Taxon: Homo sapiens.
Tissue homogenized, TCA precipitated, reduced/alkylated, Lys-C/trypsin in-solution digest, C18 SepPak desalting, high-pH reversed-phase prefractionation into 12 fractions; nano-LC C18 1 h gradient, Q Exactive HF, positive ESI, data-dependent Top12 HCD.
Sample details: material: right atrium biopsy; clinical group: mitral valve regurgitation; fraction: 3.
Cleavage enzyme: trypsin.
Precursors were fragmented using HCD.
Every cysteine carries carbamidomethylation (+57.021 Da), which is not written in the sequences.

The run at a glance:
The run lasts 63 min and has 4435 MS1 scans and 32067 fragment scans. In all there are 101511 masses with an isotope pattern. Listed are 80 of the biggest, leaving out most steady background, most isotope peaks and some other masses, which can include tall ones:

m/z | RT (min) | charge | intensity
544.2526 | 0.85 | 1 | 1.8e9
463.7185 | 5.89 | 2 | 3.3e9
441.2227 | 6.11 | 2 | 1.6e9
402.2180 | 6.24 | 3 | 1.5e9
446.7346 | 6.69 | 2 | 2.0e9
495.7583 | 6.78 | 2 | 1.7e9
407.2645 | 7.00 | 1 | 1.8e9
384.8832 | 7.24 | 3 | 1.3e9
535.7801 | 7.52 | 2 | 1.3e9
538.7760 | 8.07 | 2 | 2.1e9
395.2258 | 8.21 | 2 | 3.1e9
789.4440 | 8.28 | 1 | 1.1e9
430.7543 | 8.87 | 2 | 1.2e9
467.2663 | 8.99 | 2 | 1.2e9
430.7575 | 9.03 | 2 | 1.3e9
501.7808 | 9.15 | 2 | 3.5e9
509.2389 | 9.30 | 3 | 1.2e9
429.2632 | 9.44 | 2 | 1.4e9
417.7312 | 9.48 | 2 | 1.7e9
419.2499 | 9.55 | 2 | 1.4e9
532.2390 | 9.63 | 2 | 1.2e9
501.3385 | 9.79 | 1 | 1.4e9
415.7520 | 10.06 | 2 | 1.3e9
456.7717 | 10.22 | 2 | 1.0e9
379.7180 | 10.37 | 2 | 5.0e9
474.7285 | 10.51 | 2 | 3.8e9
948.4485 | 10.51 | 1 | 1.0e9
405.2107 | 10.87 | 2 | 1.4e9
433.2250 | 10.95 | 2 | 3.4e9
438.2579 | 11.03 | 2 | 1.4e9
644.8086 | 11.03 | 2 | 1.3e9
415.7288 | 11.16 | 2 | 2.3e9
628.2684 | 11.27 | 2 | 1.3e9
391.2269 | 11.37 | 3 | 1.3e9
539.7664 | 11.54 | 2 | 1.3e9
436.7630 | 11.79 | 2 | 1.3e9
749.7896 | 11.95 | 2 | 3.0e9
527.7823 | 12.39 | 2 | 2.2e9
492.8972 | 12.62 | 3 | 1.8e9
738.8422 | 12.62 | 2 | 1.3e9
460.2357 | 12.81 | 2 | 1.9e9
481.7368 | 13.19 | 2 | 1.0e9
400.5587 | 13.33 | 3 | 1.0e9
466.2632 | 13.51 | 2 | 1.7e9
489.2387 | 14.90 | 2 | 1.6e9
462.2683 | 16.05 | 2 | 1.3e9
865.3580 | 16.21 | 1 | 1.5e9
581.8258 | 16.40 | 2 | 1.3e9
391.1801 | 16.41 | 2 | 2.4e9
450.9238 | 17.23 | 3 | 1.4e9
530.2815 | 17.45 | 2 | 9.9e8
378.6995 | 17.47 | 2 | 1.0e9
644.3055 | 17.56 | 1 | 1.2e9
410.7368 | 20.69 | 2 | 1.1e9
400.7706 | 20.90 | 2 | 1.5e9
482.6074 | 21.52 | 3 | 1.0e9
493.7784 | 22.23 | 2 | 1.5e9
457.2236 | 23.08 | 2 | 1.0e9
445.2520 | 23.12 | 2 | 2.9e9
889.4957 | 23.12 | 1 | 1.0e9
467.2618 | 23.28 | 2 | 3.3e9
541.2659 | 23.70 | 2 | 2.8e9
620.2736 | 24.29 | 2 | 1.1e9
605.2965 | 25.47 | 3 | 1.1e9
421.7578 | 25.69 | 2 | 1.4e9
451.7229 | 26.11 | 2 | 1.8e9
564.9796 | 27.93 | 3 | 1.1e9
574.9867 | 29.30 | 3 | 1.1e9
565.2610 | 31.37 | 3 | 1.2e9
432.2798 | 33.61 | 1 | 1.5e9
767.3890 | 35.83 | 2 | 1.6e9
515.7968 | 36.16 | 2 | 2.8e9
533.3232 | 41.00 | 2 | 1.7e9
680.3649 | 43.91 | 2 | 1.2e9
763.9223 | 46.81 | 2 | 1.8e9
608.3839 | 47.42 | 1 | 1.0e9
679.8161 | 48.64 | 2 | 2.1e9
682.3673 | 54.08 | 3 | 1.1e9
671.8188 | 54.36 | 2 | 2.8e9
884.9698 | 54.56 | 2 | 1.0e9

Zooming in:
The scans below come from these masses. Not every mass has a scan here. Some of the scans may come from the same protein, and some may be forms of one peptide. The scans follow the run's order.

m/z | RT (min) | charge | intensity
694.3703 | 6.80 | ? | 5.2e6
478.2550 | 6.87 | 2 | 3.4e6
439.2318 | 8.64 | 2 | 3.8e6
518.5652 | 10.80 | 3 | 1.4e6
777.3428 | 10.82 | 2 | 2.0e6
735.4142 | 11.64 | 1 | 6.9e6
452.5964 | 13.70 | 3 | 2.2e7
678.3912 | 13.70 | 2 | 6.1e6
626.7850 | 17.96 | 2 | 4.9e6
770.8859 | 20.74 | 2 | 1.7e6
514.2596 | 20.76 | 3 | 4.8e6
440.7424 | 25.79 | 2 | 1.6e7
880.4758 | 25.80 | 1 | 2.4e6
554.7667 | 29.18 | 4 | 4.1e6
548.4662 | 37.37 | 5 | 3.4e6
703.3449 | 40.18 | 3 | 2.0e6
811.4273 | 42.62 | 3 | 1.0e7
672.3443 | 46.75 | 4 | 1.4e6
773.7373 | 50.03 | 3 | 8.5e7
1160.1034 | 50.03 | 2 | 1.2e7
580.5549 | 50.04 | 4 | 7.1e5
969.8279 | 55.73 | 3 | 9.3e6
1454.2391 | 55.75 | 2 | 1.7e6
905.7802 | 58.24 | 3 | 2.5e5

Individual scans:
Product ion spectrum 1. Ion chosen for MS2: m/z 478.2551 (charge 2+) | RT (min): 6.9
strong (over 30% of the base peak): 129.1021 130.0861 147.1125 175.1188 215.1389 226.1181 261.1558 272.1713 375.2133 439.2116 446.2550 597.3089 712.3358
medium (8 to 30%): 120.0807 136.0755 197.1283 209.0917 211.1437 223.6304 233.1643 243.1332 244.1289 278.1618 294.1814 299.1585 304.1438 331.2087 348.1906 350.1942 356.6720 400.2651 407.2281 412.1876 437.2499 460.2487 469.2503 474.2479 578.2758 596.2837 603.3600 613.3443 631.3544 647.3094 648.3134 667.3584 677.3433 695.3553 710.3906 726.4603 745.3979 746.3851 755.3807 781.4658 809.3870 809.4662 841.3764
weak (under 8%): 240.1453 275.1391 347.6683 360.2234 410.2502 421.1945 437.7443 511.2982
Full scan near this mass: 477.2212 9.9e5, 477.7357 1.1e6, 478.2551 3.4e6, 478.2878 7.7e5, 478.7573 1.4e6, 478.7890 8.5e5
Fragment ions:
| m/z | ion |
|---|---|
| 147.1125 | y1 |
| 261.1558 | y2 |
| 360.2234 | y3 |
| 596.2837 | b4 |
| 695.3553 | b5 |
| 809.3870 | b6 |
| 129.1021 | y1-H2O |
| 130.0861 | y1-NH3 |
| 244.1289 | y2-NH3 |
| 578.2758 | b4-H2O |
| 677.3433 | b5-H2O |
| 667.3584 | a5 |
| 469.2503 | prec-H2O(2+) |
| 136.0755 | imm Y |
Shortlist:
  RM(+31.99)YIVNK (fairly high, 85%)

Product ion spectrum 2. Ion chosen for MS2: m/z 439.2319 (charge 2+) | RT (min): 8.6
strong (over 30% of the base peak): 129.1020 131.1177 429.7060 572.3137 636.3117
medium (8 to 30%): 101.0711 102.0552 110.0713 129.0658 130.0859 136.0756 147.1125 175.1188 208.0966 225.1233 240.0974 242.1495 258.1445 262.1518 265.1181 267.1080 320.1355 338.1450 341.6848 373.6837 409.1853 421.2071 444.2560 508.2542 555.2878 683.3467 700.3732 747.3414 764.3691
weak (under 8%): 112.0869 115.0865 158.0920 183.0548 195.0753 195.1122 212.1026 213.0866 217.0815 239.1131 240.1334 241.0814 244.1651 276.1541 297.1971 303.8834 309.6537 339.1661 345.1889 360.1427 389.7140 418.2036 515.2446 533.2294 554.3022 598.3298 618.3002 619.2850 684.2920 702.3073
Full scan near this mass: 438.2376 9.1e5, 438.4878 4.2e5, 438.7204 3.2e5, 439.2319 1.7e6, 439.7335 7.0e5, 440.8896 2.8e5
Fragment ions:
| m/z | ion |
|---|---|
| 175.1188 | y1 |
| 262.1518 | y2 |
| 409.1853 | y3 |
| 508.2542 | y4 |
| 636.3117 | y5 |
| 764.3691 | y6 |
| 242.1495 | b2 |
| 158.0920 | y1-NH3 |
| 345.1889 | y3-CH4SO |
| 444.2560 | y4-CH4SO |
| 572.3137 | y5-CH4SO |
| 618.3002 | y5-H2O |
| 619.2850 | y5-NH3 |
| 309.6537 | y5-H2O(2+) |
| 700.3732 | y6-CH4SO |
| 747.3414 | y6-NH3 |
| 373.6837 | y6-H2O(2+) |
| 225.1233 | b2-NH3 |
| 101.0711 | imm Q |
| 112.0869 | imm R-NH3 |
Shortlist:
  LQQVM(+15.99)SR (high, 99%)

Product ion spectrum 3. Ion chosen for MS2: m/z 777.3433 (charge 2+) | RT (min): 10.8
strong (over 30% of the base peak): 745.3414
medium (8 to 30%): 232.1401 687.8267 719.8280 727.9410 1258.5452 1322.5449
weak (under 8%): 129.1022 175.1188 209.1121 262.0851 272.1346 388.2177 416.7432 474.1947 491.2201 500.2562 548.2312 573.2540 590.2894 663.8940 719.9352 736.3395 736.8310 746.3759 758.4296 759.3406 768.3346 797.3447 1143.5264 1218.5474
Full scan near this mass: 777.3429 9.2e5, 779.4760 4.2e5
Fragment ions:
| m/z | ion |
|---|---|
| 175.1188 | y1 |
| 232.1401 | y2 |
| 491.2201 | y5 |
| 590.2894 | y6 |
| 719.8280 | y13(2+) |
| 272.1346 | b2 |
| 1322.5449 | b12 |
| 474.1947 | y5-NH3 |
| 1218.5474 | y12-CH4SO |
| 687.8267 | y13-CH4SO(2+) |
| 1143.5264 | b11-CH4SO |
| 1258.5452 | b12-CH4SO |
| 745.3414 | prec-CH4SO(2+) |
| 768.3346 | prec-H2O(2+) |
Shortlist:
  DRQGCTM(+15.99)VVGSDGR (fairly high, 90%)

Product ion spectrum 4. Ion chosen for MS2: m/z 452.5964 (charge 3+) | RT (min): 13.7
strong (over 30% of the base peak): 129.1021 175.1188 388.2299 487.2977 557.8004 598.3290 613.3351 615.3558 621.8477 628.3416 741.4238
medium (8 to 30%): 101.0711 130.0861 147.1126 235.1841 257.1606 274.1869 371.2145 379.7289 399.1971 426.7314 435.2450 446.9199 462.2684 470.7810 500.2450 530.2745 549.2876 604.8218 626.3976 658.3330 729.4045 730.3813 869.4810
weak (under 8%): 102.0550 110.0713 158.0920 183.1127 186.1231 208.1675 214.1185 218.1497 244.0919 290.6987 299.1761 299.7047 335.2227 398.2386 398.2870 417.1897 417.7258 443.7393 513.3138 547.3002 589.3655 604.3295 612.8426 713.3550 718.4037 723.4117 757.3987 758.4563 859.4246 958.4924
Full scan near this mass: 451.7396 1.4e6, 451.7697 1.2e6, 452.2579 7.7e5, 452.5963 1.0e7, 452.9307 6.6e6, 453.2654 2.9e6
Fragment ions:
| m/z | ion |
|---|---|
| 175.1188 | y1 |
| 274.1869 | y2 |
| 388.2299 | y3 |
| 487.2977 | y4 |
| 615.3558 | y5 |
| 730.3813 | y6 |
| 859.4246 | y7 |
| 958.4924 | y8 |
| 557.8004 | y9(2+) |
| 621.8477 | y10(2+) |
| 398.2870 | b3 |
| 626.3976 | b5 |
| 741.4238 | b6 |
| 371.2145 | b6(2+) |
| 869.4810 | b7 |
| 435.2450 | b7(2+) |
| 158.0920 | y1-NH3 |
| 257.1606 | y2-NH3 |
| 598.3290 | y5-NH3 |
| 713.3550 | y6-NH3 |
| 549.2876 | y9-NH3(2+) |
| 612.8426 | y10-H2O(2+) |
| 613.3351 | y10-NH3(2+) |
| 723.4117 | b6-H2O |
| 426.7314 | b7-NH3(2+) |
| 446.9199 | prec-NH3(3+) |
| 186.1231 | VN-CO internal |
| 214.1185 | VN internal |
| 244.0919 | DQ internal |
| 500.2450 | RVED internal |
| 513.3138 | KRVE internal |
| 101.0711 | imm Q |
| 102.0550 | imm E |
Shortlist:
  LKRVEDQVNVR (high, 99%)

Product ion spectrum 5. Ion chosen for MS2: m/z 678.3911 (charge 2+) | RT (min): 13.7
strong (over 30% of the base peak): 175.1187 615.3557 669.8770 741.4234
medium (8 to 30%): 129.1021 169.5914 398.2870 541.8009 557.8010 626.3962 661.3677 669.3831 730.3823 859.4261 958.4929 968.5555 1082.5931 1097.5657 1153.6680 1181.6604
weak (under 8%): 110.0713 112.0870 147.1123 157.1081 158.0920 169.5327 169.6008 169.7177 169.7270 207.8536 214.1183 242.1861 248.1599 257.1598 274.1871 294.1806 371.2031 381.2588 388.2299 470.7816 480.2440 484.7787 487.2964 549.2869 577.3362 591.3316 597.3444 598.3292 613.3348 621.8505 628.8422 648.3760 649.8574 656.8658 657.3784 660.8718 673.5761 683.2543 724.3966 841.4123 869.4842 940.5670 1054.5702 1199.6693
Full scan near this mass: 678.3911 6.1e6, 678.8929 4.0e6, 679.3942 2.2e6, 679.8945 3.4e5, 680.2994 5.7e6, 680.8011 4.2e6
Same neutral mass as scan 4, at another charge and at about the same time. Recurring here: that scan's y3, y4, y5, y6, y7, y8, y9(2+) and y10(2+).
Fragment ions:
| m/z | ion |
|---|---|
| 175.1187 | y1 |
| 274.1871 | y2 |
| 388.2299 | y3 |
| 487.2964 | y4 |
| 615.3557 | y5 |
| 730.3823 | y6 |
| 859.4261 | y7 |
| 958.4929 | y8 |
| 557.8010 | y9(2+) |
| 621.8505 | y10(2+) |
| 242.1861 | b2 |
| 398.2870 | b3 |
| 626.3962 | b5 |
| 741.4234 | b6 |
| 869.4842 | b7 |
| 968.5555 | b8 |
| 484.7787 | b8(2+) |
| 1082.5931 | b9 |
| 541.8009 | b9(2+) |
| 1181.6604 | b10 |
| 591.3316 | b10(2+) |
| 157.1081 | y1-H2O |
| 158.0920 | y1-NH3 |
| 257.1598 | y2-NH3 |
| 371.2031 | y3-NH3 |
| 598.3292 | y5-NH3 |
| 841.4123 | y7-H2O |
| 1097.5657 | y9-NH3 |
| 549.2869 | y9-NH3(2+) |
| 613.3348 | y10-NH3(2+) |
| 381.2588 | b3-NH3 |
| 724.3966 | b6-NH3 |
| 1153.6680 | a10 |
| 669.3831 | prec-H2O(2+) |
| 669.8770 | prec-NH3(2+) |
| 214.1183 | VN internal |
| 112.0870 | imm R-NH3 |
Shortlist:
  LKRVEDQVNVR (high, 99%)

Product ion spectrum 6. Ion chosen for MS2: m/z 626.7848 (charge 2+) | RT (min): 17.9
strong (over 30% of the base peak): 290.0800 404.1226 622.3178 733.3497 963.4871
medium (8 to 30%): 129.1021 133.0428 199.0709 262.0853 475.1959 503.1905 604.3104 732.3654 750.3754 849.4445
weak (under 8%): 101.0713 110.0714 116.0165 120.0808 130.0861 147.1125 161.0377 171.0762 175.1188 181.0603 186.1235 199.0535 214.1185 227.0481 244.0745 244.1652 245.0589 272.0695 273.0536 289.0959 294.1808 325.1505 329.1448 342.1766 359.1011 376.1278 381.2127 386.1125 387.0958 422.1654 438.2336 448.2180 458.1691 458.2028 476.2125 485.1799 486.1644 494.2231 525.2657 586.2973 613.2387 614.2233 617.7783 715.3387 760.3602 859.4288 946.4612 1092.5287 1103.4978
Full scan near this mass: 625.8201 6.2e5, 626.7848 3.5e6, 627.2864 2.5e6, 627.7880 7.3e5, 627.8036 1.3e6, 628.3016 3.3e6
Fragment ions:
| m/z | ion |
|---|---|
| 147.1125 | y1 |
| 294.1808 | y2 |
| 381.2127 | y3 |
| 438.2336 | y4 |
| 525.2657 | y5 |
| 622.3178 | y6 |
| 750.3754 | y7 |
| 849.4445 | y8 |
| 963.4871 | y9 |
| 1092.5287 | y10 |
| 290.0800 | b2 |
| 404.1226 | b3 |
| 503.1905 | b4 |
| 129.1021 | y1-H2O |
| 130.0861 | y1-NH3 |
| 604.3104 | y6-H2O |
| 732.3654 | y7-H2O |
| 733.3497 | y7-NH3 |
| 946.4612 | y9-NH3 |
| 272.0695 | b2-H2O |
| 386.1125 | b3-H2O |
| 387.0958 | b3-NH3 |
| 485.1799 | b4-H2O |
| 486.1644 | b4-NH3 |
| 613.2387 | b5-H2O |
| 614.2233 | b5-NH3 |
| 133.0428 | a1 |
| 262.0853 | a2 |
| 376.1278 | a3 |
| 475.1959 | a4 |
| 617.7783 | prec-H2O(2+) |
| 186.1235 | NV-CO internal |
| 214.1185 | NV internal |
| 329.1448 | PSGS internal |
| 342.1766 | NVQ internal |
| 476.2125 | PSGSF internal |
| 101.0713 | imm Q |
| 120.0808 | imm F |
Shortlist:
  CENVQPSGSFK (high, 99%)

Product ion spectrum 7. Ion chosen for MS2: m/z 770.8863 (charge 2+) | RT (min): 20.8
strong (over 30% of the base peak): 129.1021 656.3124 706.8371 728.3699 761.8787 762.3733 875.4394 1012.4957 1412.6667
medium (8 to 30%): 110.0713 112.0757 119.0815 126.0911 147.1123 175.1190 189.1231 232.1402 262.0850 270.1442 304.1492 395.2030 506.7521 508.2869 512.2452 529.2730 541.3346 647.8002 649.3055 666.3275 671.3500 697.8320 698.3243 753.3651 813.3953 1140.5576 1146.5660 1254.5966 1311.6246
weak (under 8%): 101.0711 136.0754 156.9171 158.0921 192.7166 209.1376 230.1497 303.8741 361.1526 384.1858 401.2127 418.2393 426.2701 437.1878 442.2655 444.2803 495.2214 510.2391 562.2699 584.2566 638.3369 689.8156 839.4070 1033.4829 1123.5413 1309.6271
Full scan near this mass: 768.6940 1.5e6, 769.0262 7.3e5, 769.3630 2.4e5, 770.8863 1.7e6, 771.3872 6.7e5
Fragment ions:
| m/z | ion |
|---|---|
| 175.1190 | y1 |
| 232.1402 | y2 |
| 395.2030 | y3 |
| 508.2869 | y4 |
| 671.3500 | y5 |
| 728.3699 | y6 |
| 875.4394 | y7 |
| 1012.4957 | y8 |
| 506.7521 | y8(2+) |
| 1140.5576 | y9 |
| 1254.5966 | y10 |
| 1311.6246 | y11 |
| 656.3124 | y11(2+) |
| 1412.6667 | y12 |
| 706.8371 | y12(2+) |
| 230.1497 | b2 |
| 401.2127 | b4 |
| 529.2730 | b5 |
| 666.3275 | b6 |
| 813.3953 | b7 |
| 1033.4829 | b9 |
| 1146.5660 | b10 |
| 1309.6271 | b11 |
| 158.0921 | y1-NH3 |
| 562.2699 | y9-NH3(2+) |
| 647.8002 | y11-NH3(2+) |
| 697.8320 | y12-H2O(2+) |
| 698.3243 | y12-NH3(2+) |
| 270.1442 | b3-NH3 |
| 384.1858 | b4-NH3 |
| 512.2452 | b5-NH3 |
| 649.3055 | b6-NH3 |
| 638.3369 | a6 |
| 761.8787 | prec-H2O(2+) |
| 762.3733 | prec-NH3(2+) |
| 437.1878 | GNQH internal |
| 101.0711 | imm Q |
| 110.0713 | imm H |
| 136.0754 | imm Y |
Shortlist:
  KTGNQHFGYLYGR (high, 99%)

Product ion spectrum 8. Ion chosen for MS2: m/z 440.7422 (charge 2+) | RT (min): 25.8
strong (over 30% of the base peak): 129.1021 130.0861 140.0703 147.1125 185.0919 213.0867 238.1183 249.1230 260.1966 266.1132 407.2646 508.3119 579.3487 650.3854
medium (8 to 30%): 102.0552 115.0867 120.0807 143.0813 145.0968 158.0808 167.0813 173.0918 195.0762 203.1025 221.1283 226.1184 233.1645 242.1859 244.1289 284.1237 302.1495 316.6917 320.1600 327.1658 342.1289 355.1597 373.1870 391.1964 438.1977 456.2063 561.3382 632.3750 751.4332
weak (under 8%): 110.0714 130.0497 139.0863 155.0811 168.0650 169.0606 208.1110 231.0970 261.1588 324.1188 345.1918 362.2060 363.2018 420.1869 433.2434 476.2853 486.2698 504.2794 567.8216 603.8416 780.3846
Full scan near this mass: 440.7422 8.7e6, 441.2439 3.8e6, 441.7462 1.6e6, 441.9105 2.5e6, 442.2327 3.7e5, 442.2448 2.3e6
Fragment ions:
| m/z | ion |
|---|---|
| 147.1125 | y1 |
| 260.1966 | y2 |
| 407.2646 | y3 |
| 508.3119 | y4 |
| 579.3487 | y5 |
| 650.3854 | y6 |
| 751.4332 | y7 |
| 231.0970 | b2 |
| 129.1021 | y1-H2O |
| 130.0861 | y1-NH3 |
| 242.1859 | y2-H2O |
| 561.3382 | y5-H2O |
| 632.3750 | y6-H2O |
| 316.6917 | y6-H2O(2+) |
| 213.0867 | b2-H2O |
| 284.1237 | b3-H2O |
| 355.1597 | b4-H2O |
| 456.2063 | b5-H2O |
| 102.0552 | a1 |
| 203.1025 | a2 |
| 115.0867 | AA-CO internal |
| 143.0813 | AA internal |
| 145.0968 | TA-CO internal |
| 155.0811 | TA-H2O internal |
| 173.0918 | TA internal |
| 221.1283 | TF-CO internal |
| 226.1184 | TAA-H2O internal |
| 233.1645 | FL-CO internal |
| 244.1289 | TAA internal |
| 249.1230 | TF internal |
| 261.1588 | FL internal |
| 302.1495 | ATF-H2O internal |
| 320.1600 | ATF internal |
| 362.2060 | TFL internal |
| 391.1964 | AATF internal |
| 433.2434 | ATFL internal |
| 120.0807 | imm F |
Shortlist:
  ETAATFLK (high, 99%)

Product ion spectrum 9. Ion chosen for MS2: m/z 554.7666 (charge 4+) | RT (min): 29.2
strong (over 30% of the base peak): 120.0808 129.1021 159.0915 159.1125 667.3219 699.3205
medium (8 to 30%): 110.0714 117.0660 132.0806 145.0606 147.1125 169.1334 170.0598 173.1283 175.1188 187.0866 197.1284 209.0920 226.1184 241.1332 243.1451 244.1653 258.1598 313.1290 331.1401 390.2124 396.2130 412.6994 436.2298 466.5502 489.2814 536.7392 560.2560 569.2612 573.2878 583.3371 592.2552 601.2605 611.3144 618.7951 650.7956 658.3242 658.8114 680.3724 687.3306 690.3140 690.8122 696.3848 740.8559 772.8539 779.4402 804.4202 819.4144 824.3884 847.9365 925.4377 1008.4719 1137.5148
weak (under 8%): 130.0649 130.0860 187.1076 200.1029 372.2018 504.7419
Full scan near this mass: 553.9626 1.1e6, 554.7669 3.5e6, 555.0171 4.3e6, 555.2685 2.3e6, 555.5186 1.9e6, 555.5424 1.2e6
Fragment ions:
| m/z | ion |
|---|---|
| 175.1188 | y1 |
| 436.2298 | y3 |
| 573.2878 | y4 |
| 687.3306 | y5 |
| 824.3884 | y6 |
| 412.6994 | y6(2+) |
| 925.4377 | y7 |
| 536.7392 | y8(2+) |
| 601.2605 | y9(2+) |
| 650.7956 | y10(2+) |
| 699.3205 | y11(2+) |
| 466.5502 | y11(3+) |
| 772.8539 | y12(2+) |
| 145.0606 | b2 |
| 331.1401 | b3 |
| 819.4144 | b7 |
| 1008.4719 | y8-CH4SO |
| 504.7419 | y8-CH4SO(2+) |
| 1137.5148 | y9-CH4SO |
| 569.2612 | y9-CH4SO(2+) |
| 592.2552 | y9-H2O(2+) |
| 618.7951 | y10-CH4SO(2+) |
| 667.3219 | y11-CH4SO(2+) |
| 690.3140 | y11-H2O(2+) |
| 690.8122 | y11-NH3(2+) |
| 740.8559 | y12-CH4SO(2+) |
| 313.1290 | b3-H2O |
| 117.0660 | a2 |
| 169.1334 | PV-CO internal |
| 197.1284 | PV internal |
| 243.1451 | NK internal |
| 390.2124 | NKF internal |
| 489.2814 | VNKF internal |
| 110.0714 | imm H |
| 120.0808 | imm F |
| 159.0915 | imm W |
Shortlist:
  GSWVNKFPVEM(+15.99)THNHNFR (high, 99%)

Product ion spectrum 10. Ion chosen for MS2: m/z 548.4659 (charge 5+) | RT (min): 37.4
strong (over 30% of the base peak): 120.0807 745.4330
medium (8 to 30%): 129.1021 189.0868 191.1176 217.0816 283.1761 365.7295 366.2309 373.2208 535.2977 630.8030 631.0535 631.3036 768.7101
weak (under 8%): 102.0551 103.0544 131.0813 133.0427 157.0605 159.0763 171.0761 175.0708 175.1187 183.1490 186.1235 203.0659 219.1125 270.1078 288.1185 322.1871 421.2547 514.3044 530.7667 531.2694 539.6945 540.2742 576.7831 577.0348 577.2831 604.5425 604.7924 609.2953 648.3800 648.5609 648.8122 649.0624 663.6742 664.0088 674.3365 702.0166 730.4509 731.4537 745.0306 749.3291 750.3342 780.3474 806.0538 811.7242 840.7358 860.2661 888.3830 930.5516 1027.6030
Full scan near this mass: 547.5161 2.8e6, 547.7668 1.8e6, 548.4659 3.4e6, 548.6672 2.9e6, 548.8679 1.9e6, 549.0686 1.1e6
Fragment ions:
| m/z | ion |
|---|---|
| 175.1187 | y1 |
| 322.1871 | y2 |
| 421.2547 | y3 |
| 535.2977 | y4 |
| 648.3800 | y5 |
| 745.4330 | y6 |
| 373.2208 | y6(2+) |
| 930.5516 | y8 |
| 1027.6030 | y9 |
| 514.3044 | y9(2+) |
| 674.3365 | y11(2+) |
| 663.6742 | y16(3+) |
| 702.0166 | y17(3+) |
| 745.0306 | y18(3+) |
| 768.7101 | y19(3+) |
| 811.7242 | y20(3+) |
| 840.7358 | y21(3+) |
| 219.1125 | b2 |
| 191.1176 | a2 |
| 131.0813 | AS-CO internal |
| 159.0763 | AS internal |
| 186.1235 | GK internal |
| 189.0868 | SE-CO internal |
| 217.0816 | SE internal |
| 270.1078 | ASE-H2O internal |
| 283.1761 | PGK internal |
| 288.1185 | ASE internal |
| 102.0551 | imm E |
| 120.0807 | imm F |
| 133.0427 | imm C(cam) |
| 664.0088 | y16(3+)+i |
Shortlist:
  FASEAEDKIREDCCPGKPLNVFR (high, 99%)

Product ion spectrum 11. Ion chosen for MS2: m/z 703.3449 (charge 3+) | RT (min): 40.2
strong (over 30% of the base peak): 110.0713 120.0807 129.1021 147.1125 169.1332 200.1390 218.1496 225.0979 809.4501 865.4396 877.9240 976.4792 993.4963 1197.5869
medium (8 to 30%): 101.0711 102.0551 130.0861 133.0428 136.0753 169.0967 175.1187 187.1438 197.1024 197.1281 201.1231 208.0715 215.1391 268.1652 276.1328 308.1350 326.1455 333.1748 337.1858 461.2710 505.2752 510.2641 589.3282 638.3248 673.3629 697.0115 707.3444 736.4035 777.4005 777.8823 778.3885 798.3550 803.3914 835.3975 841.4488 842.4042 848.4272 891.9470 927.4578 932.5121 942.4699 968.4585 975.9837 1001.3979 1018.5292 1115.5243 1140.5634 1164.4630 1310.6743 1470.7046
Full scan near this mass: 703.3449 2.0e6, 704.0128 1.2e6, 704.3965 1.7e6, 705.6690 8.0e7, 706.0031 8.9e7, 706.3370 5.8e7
Fragment ions:
| m/z | ion |
|---|---|
| 147.1125 | y1 |
| 218.1496 | y2 |
| 333.1748 | y3 |
| 461.2710 | y4 |
| 589.3282 | y5 |
| 736.4035 | y6 |
| 865.4396 | y7 |
| 993.4963 | y8 |
| 1140.5634 | y9 |
| 1197.5869 | y10 |
| 1310.6743 | y11 |
| 1470.7046 | y12 |
| 835.3975 | y14(2+) |
| 891.9470 | y15(2+) |
| 942.4699 | y16(2+) |
| 225.0979 | b2 |
| 326.1455 | b3 |
| 510.2641 | b5 |
| 638.3248 | b6 |
| 798.3550 | b7 |
| 968.4585 | b9 |
| 1115.5243 | b10 |
| 129.1021 | y1-H2O |
| 130.0861 | y1-NH3 |
| 200.1390 | y2-H2O |
| 201.1231 | y2-NH3 |
| 976.4792 | y8-NH3 |
| 308.1350 | b3-H2O |
| 197.1024 | a2 |
| 187.1438 | TL-CO internal |
| 197.1281 | TL-H2O internal |
| 215.1391 | TL internal |
| 276.1328 | FQ internal |
| 101.0711 | imm Q |
| 102.0551 | imm E |
| 110.0713 | imm H |
| 120.0807 | imm F |
| 133.0428 | imm C(cam) |
Shortlist:
  SHTLAQCLGFQEFQKDAK (high, 99%)

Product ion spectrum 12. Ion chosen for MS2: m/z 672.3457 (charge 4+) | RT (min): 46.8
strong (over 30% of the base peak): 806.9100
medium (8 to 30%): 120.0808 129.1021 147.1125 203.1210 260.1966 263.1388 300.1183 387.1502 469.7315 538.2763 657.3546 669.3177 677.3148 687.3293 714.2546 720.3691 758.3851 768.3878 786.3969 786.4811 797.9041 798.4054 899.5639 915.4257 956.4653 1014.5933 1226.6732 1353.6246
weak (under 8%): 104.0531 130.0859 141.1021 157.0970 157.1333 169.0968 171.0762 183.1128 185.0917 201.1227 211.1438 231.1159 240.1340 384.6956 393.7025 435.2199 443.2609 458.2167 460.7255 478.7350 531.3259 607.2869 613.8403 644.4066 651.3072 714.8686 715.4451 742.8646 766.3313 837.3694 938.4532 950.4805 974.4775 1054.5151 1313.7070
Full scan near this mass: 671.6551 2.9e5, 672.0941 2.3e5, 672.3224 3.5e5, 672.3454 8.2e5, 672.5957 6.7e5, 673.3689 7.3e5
Fragment ions:
| m/z | ion |
|---|---|
| 147.1125 | y1 |
| 260.1966 | y2 |
| 531.3259 | y4 |
| 644.4066 | y5 |
| 715.4451 | y6 |
| 786.4811 | y7 |
| 899.5639 | y8 |
| 1014.5933 | y9 |
| 1226.6732 | y11 |
| 613.8403 | y11(2+) |
| 1313.7070 | y12 |
| 657.3546 | y12(2+) |
| 714.8686 | y13(2+) |
| 758.3851 | y14(2+) |
| 806.9100 | y15(2+) |
| 538.2763 | y15(3+) |
| 950.4805 | y18(2+) |
| 687.3293 | b7 |
| 786.3969 | b8 |
| 393.7025 | b8(2+) |
| 974.4775 | b10 |
| 129.1021 | y1-H2O |
| 130.0859 | y1-NH3 |
| 797.9041 | y15-H2O(2+) |
| 798.4054 | y15-NH3(2+) |
| 669.3177 | b7-H2O |
| 768.3878 | b8-H2O |
| 384.6956 | b8-H2O(2+) |
| 435.2199 | b9-H2O(2+) |
| 956.4653 | b10-H2O |
| 478.7350 | b10-H2O(2+) |
| 157.0970 | GV internal |
| 183.1128 | VT-H2O internal |
| 185.0917 | PS internal |
| 201.1227 | VT internal |
| 300.1183 | PSD internal |
| 387.1502 | PSDS internal |
Shortlist:
  EDKGTGVVTSVPSDSPDDIAALRDLK picked at isotope +1 (high, 99%)

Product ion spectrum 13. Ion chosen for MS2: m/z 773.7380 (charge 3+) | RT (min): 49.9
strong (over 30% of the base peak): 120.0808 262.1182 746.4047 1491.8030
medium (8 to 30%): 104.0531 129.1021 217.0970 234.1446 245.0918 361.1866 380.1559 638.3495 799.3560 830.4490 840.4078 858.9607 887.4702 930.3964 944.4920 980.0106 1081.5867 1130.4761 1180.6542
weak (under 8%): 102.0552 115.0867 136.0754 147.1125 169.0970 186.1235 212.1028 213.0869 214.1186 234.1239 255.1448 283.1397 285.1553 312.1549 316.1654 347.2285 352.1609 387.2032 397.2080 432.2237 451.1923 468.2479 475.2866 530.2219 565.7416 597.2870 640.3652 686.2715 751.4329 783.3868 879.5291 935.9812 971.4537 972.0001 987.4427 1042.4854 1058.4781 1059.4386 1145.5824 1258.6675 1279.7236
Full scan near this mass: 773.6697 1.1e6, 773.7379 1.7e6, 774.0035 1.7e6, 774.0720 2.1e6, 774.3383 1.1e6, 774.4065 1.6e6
Fragment ions:
| m/z | ion |
|---|---|
| 147.1125 | y1 |
| 234.1446 | y2 |
| 347.2285 | y3 |
| 475.2866 | y4 |
| 638.3495 | y5 |
| 751.4329 | y6 |
| 879.5291 | y7 |
| 1081.5867 | y9 |
| 1180.6542 | y10 |
| 1279.7236 | y11 |
| 640.3652 | y11(2+) |
| 1491.8030 | y13 |
| 746.4047 | y13(2+) |
| 830.4490 | y15(2+) |
| 858.9607 | y16(2+) |
| 887.4702 | y17(2+) |
| 944.4920 | y18(2+) |
| 980.0106 | y19(2+) |
| 262.1182 | b2 |
| 361.1866 | b3 |
| 432.2237 | b4 |
| 129.1021 | y1-H2O |
| 935.9812 | y18-NH3(2+) |
| 245.0918 | b2-NH3 |
| 234.1239 | a2 |
| 169.0970 | PA internal |
| 186.1235 | NV-CO internal |
| 212.1028 | GGP internal |
| 213.0869 | PD internal |
| 214.1186 | NV internal |
| 283.1397 | GGPA internal |
| 285.1553 | NVA internal |
| 312.1549 | PDV internal |
| 120.0808 | imm F |
| 136.0754 | imm Y |
Shortlist:
  FNVANGGPAPDVVSDKIYQISK (high, 99%)
Likely also present: ASSHSTDLMEAMAM(+15.99)GSVEASYK, 3+, precursor 773.67. Ions: y3 397.2080, y4 468.2479, y5 597.2870, b7 686.2715, y7 783.3868, b8 799.3560, y8 840.4078, b9 930.3964, y9 987.4427, y10 1058.4781, b10 1059.4386, b11 1130.4761

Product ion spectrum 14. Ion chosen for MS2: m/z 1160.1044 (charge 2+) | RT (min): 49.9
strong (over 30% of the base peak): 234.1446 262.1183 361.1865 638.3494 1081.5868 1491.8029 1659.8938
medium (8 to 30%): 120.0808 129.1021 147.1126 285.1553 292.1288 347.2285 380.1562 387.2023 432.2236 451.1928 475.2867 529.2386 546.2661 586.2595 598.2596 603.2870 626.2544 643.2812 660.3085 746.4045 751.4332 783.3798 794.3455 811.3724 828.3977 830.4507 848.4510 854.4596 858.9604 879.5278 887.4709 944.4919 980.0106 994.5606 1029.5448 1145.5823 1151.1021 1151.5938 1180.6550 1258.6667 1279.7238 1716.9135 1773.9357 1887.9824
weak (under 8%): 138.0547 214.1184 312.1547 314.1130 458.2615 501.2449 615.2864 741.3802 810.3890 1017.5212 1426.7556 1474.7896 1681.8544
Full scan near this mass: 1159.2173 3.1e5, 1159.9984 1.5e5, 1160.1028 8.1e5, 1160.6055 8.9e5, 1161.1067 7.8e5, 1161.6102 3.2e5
The same neutral mass as scan 13, in a different charge state and at about the same time. The peaks in common include that scan's y11, y13, y13(2+), y15(2+), y16(2+), y17(2+), y18(2+) and y19(2+).
Fragment ions:
| m/z | ion |
|---|---|
| 147.1126 | y1 |
| 234.1446 | y2 |
| 347.2285 | y3 |
| 475.2867 | y4 |
| 638.3494 | y5 |
| 751.4332 | y6 |
| 879.5278 | y7 |
| 994.5606 | y8 |
| 1081.5868 | y9 |
| 1180.6550 | y10 |
| 1279.7238 | y11 |
| 1491.8029 | y13 |
| 746.4045 | y13(2+) |
| 1659.8938 | y15 |
| 830.4507 | y15(2+) |
| 1716.9135 | y16 |
| 858.9604 | y16(2+) |
| 1773.9357 | y17 |
| 887.4709 | y17(2+) |
| 1887.9824 | y18 |
| 944.4919 | y18(2+) |
| 980.0106 | y19(2+) |
| 1029.5448 | y20(2+) |
| 262.1183 | b2 |
| 361.1865 | b3 |
| 432.2236 | b4 |
| 546.2661 | b5 |
| 603.2870 | b6 |
| 660.3085 | b7 |
| 828.3977 | b9 |
| 1681.8544 | b17 |
| 129.1021 | y1-H2O |
| 458.2615 | y4-NH3 |
| 529.2386 | b5-NH3 |
| 586.2595 | b6-NH3 |
| 643.2812 | b7-NH3 |
| 810.3890 | b9-H2O |
| 811.3724 | b9-NH3 |
| 1151.1021 | prec-H2O(2+) |
| 1151.5938 | prec-NH3(2+) |
| 214.1184 | NV internal |
| 285.1553 | NVA internal |
| 292.1288 | YQ internal |
| 312.1547 | PDV internal |
| 120.0808 | imm F |
Shortlist:
  FNVANGGPAPDVVSDKIYQISK (high, 99%)

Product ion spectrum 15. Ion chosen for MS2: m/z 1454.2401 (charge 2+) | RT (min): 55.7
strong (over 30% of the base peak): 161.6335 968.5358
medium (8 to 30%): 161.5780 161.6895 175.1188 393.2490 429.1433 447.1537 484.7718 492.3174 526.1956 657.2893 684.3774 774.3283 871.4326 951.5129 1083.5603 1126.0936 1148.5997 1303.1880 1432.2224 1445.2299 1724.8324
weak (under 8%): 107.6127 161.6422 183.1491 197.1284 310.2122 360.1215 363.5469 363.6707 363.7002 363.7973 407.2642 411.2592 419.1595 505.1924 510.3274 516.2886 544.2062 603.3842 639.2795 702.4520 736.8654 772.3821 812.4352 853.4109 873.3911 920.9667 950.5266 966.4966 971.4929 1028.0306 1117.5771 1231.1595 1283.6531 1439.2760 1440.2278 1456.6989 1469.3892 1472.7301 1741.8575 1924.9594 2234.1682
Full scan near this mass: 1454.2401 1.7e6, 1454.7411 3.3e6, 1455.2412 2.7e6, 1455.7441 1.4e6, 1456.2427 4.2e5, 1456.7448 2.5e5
Fragment ions:
| m/z | ion |
|---|---|
| 175.1188 | y1 |
| 516.2886 | y6 |
| 684.3774 | y8 |
| 968.5358 | y10 |
| 1083.5603 | y11 |
| 1472.7301 | y14 |
| 736.8654 | y14(2+) |
| 772.3821 | y15(2+) |
| 1741.8575 | y17 |
| 871.4326 | y17(2+) |
| 920.9667 | y18(2+) |
| 971.4929 | y19(2+) |
| 1028.0306 | y20(2+) |
| 1126.0936 | y22(2+) |
| 1231.1595 | y24(2+) |
| 1303.1880 | y26(2+) |
| 360.1215 | b3 |
| 447.1537 | b4 |
| 544.2062 | b5 |
| 657.2893 | b6 |
| 853.4109 | b8 |
| 966.4966 | b9 |
| 951.5129 | y10-NH3 |
| 1724.8324 | y17-NH3 |
| 1924.9594 | y19-NH3 |
| 2234.1682 | y22-NH3 |
| 1117.5771 | y22-NH3(2+) |
| 429.1433 | b4-H2O |
| 526.1956 | b5-H2O |
| 639.2795 | b6-H2O |
| 1148.5997 | b11-H2O |
| 419.1595 | a4 |
| 1445.2299 | prec-H2O(2+) |
| 197.1284 | PV internal |
| 310.2122 | IPV internal |
| 407.2642 | PIPV internal |
| 411.2592 | PVLT internal |
| 505.1924 | PYED internal |
| 510.3274 | PVLTV internal |
Shortlist:
  (+42.01)-MEGSPIPVLTVPTAPYEDQRPAGGGGLR (high, 99%)

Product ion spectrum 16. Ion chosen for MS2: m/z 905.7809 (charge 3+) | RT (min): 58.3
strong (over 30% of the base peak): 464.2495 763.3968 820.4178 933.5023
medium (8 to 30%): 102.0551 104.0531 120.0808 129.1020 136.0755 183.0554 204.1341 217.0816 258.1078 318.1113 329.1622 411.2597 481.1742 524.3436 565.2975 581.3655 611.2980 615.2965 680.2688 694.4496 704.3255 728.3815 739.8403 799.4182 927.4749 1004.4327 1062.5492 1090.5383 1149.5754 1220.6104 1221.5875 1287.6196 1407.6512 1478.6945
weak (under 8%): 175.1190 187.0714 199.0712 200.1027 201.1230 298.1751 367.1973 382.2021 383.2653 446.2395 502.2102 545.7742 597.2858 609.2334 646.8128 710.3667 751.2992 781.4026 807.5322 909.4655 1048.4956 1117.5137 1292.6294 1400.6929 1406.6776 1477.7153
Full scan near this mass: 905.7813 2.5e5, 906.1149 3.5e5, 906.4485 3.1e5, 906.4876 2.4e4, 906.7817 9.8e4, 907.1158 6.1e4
Fragment ions:
| m/z | ion |
|---|---|
| 204.1341 | y2 |
| 367.1973 | y3 |
| 464.2495 | y4 |
| 565.2975 | y5 |
| 763.3968 | y7 |
| 382.2021 | y7(2+) |
| 820.4178 | y8 |
| 933.5023 | y9 |
| 1062.5492 | y10 |
| 1149.5754 | y11 |
| 1220.6104 | y12 |
| 1406.6776 | y14 |
| 1477.7153 | y15 |
| 201.1230 | b2 |
| 502.2102 | b5 |
| 615.2965 | b6 |
| 728.3815 | b7 |
| 799.4182 | b8 |
| 927.4749 | b9 |
| 1090.5383 | b10 |
| 129.1020 | y1-H2O |
| 446.2395 | y4-H2O |
| 597.2858 | b6-H2O |
| 710.3667 | b7-H2O |
| 781.4026 | b8-H2O |
| 909.4655 | b9-H2O |
| 187.0714 | GE internal |
| 199.0712 | TN(+0.98)-H2O internal |
| 200.1027 | AQ internal |
| 217.0816 | TN(+0.98) internal |
| 258.1078 | ADA internal |
| 102.0551 | imm E |
| 104.0531 | imm M |
| 136.0755 | imm Y |
Shortlist:
  VTN(+0.98)GELLAQYM(+15.99)ADAASELGPTTPYGK picked at isotope +1 (fairly high, 90%)

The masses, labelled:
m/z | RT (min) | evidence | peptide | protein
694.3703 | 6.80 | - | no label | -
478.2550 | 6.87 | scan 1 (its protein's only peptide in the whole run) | RM(+31.99)YIVNK | MFAP5 (rests on one peptide)
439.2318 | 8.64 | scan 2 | LQQVM(+15.99)SR | SPTB
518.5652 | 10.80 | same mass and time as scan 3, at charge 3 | DRQGCTM(+15.99)VVGSDGR | PGM5
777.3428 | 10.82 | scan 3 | DRQGCTM(+15.99)VVGSDGR | PGM5
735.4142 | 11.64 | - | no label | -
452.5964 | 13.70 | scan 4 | LKRVEDQVNVR | SPTB
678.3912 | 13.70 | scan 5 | LKRVEDQVNVR | SPTB
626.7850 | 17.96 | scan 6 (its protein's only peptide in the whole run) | CENVQPSGSFK | SDSL (rests on one peptide)
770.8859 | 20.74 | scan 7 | KTGNQHFGYLYGR | NPLOC4
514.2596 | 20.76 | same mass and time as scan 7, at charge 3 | KTGNQHFGYLYGR | NPLOC4
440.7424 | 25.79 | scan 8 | ETAATFLK | NPLOC4
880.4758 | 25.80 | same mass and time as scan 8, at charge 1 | ETAATFLK | NPLOC4
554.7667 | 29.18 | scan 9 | GSWVNKFPVEM(+15.99)THNHNFR | SERPIND1
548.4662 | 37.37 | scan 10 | FASEAEDKIREDCCPGKPLNVFR | LARS1
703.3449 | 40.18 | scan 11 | SHTLAQCLGFQEFQKDAK | SPTB
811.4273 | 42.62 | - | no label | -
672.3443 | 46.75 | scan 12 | EDKGTGVVTSVPSDSPDDIAALRDLK picked at isotope +1 | LARS1
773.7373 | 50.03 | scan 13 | FNVANGGPAPDVVSDKIYQISK | PGM5
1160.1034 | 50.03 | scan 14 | FNVANGGPAPDVVSDKIYQISK | PGM5
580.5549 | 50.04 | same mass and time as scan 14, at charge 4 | FNVANGGPAPDVVSDKIYQISK | PGM5
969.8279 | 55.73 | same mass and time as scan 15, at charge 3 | (+42.01)-MEGSPIPVLTVPTAPYEDQRPAGGGGLR | PGM5
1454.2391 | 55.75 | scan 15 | (+42.01)-MEGSPIPVLTVPTAPYEDQRPAGGGGLR | PGM5
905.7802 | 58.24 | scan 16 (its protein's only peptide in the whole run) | VTN(+0.98)GELLAQYM(+15.99)ADAASELGPTTPYGK picked at isotope +1 | SH3GLB2 (rests on one peptide)

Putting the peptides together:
- Scans 2, 4, 5 and 11: 3 peptides of Spectrin beta chain, erythrocytic (SPTB, P11277). These scans cover residues 1161-1178, 1421-1431 and 1984-1990 of its 2137 residues.
- Scans 3, 13, 14 and 15: 3 peptides of Phosphoglucomutase-like protein 5 (PGM5, Q15124). These scans cover residues 1-28, 56-69 and 136-157 of its 567 residues.
- Scans 7 and 8: 2 peptides of Nuclear protein localization protein 4 homolog (NPLOC4, Q8TAT6). These scans cover residues 24-31 and 243-255 of its 608 residues.
- Scans 10 and 12: 2 peptides of Leucine--tRNA ligase, cytoplasmic (LARS1, Q9P2J5). These scans cover residues 382-407 and 1040-1062 of its 1176 residues.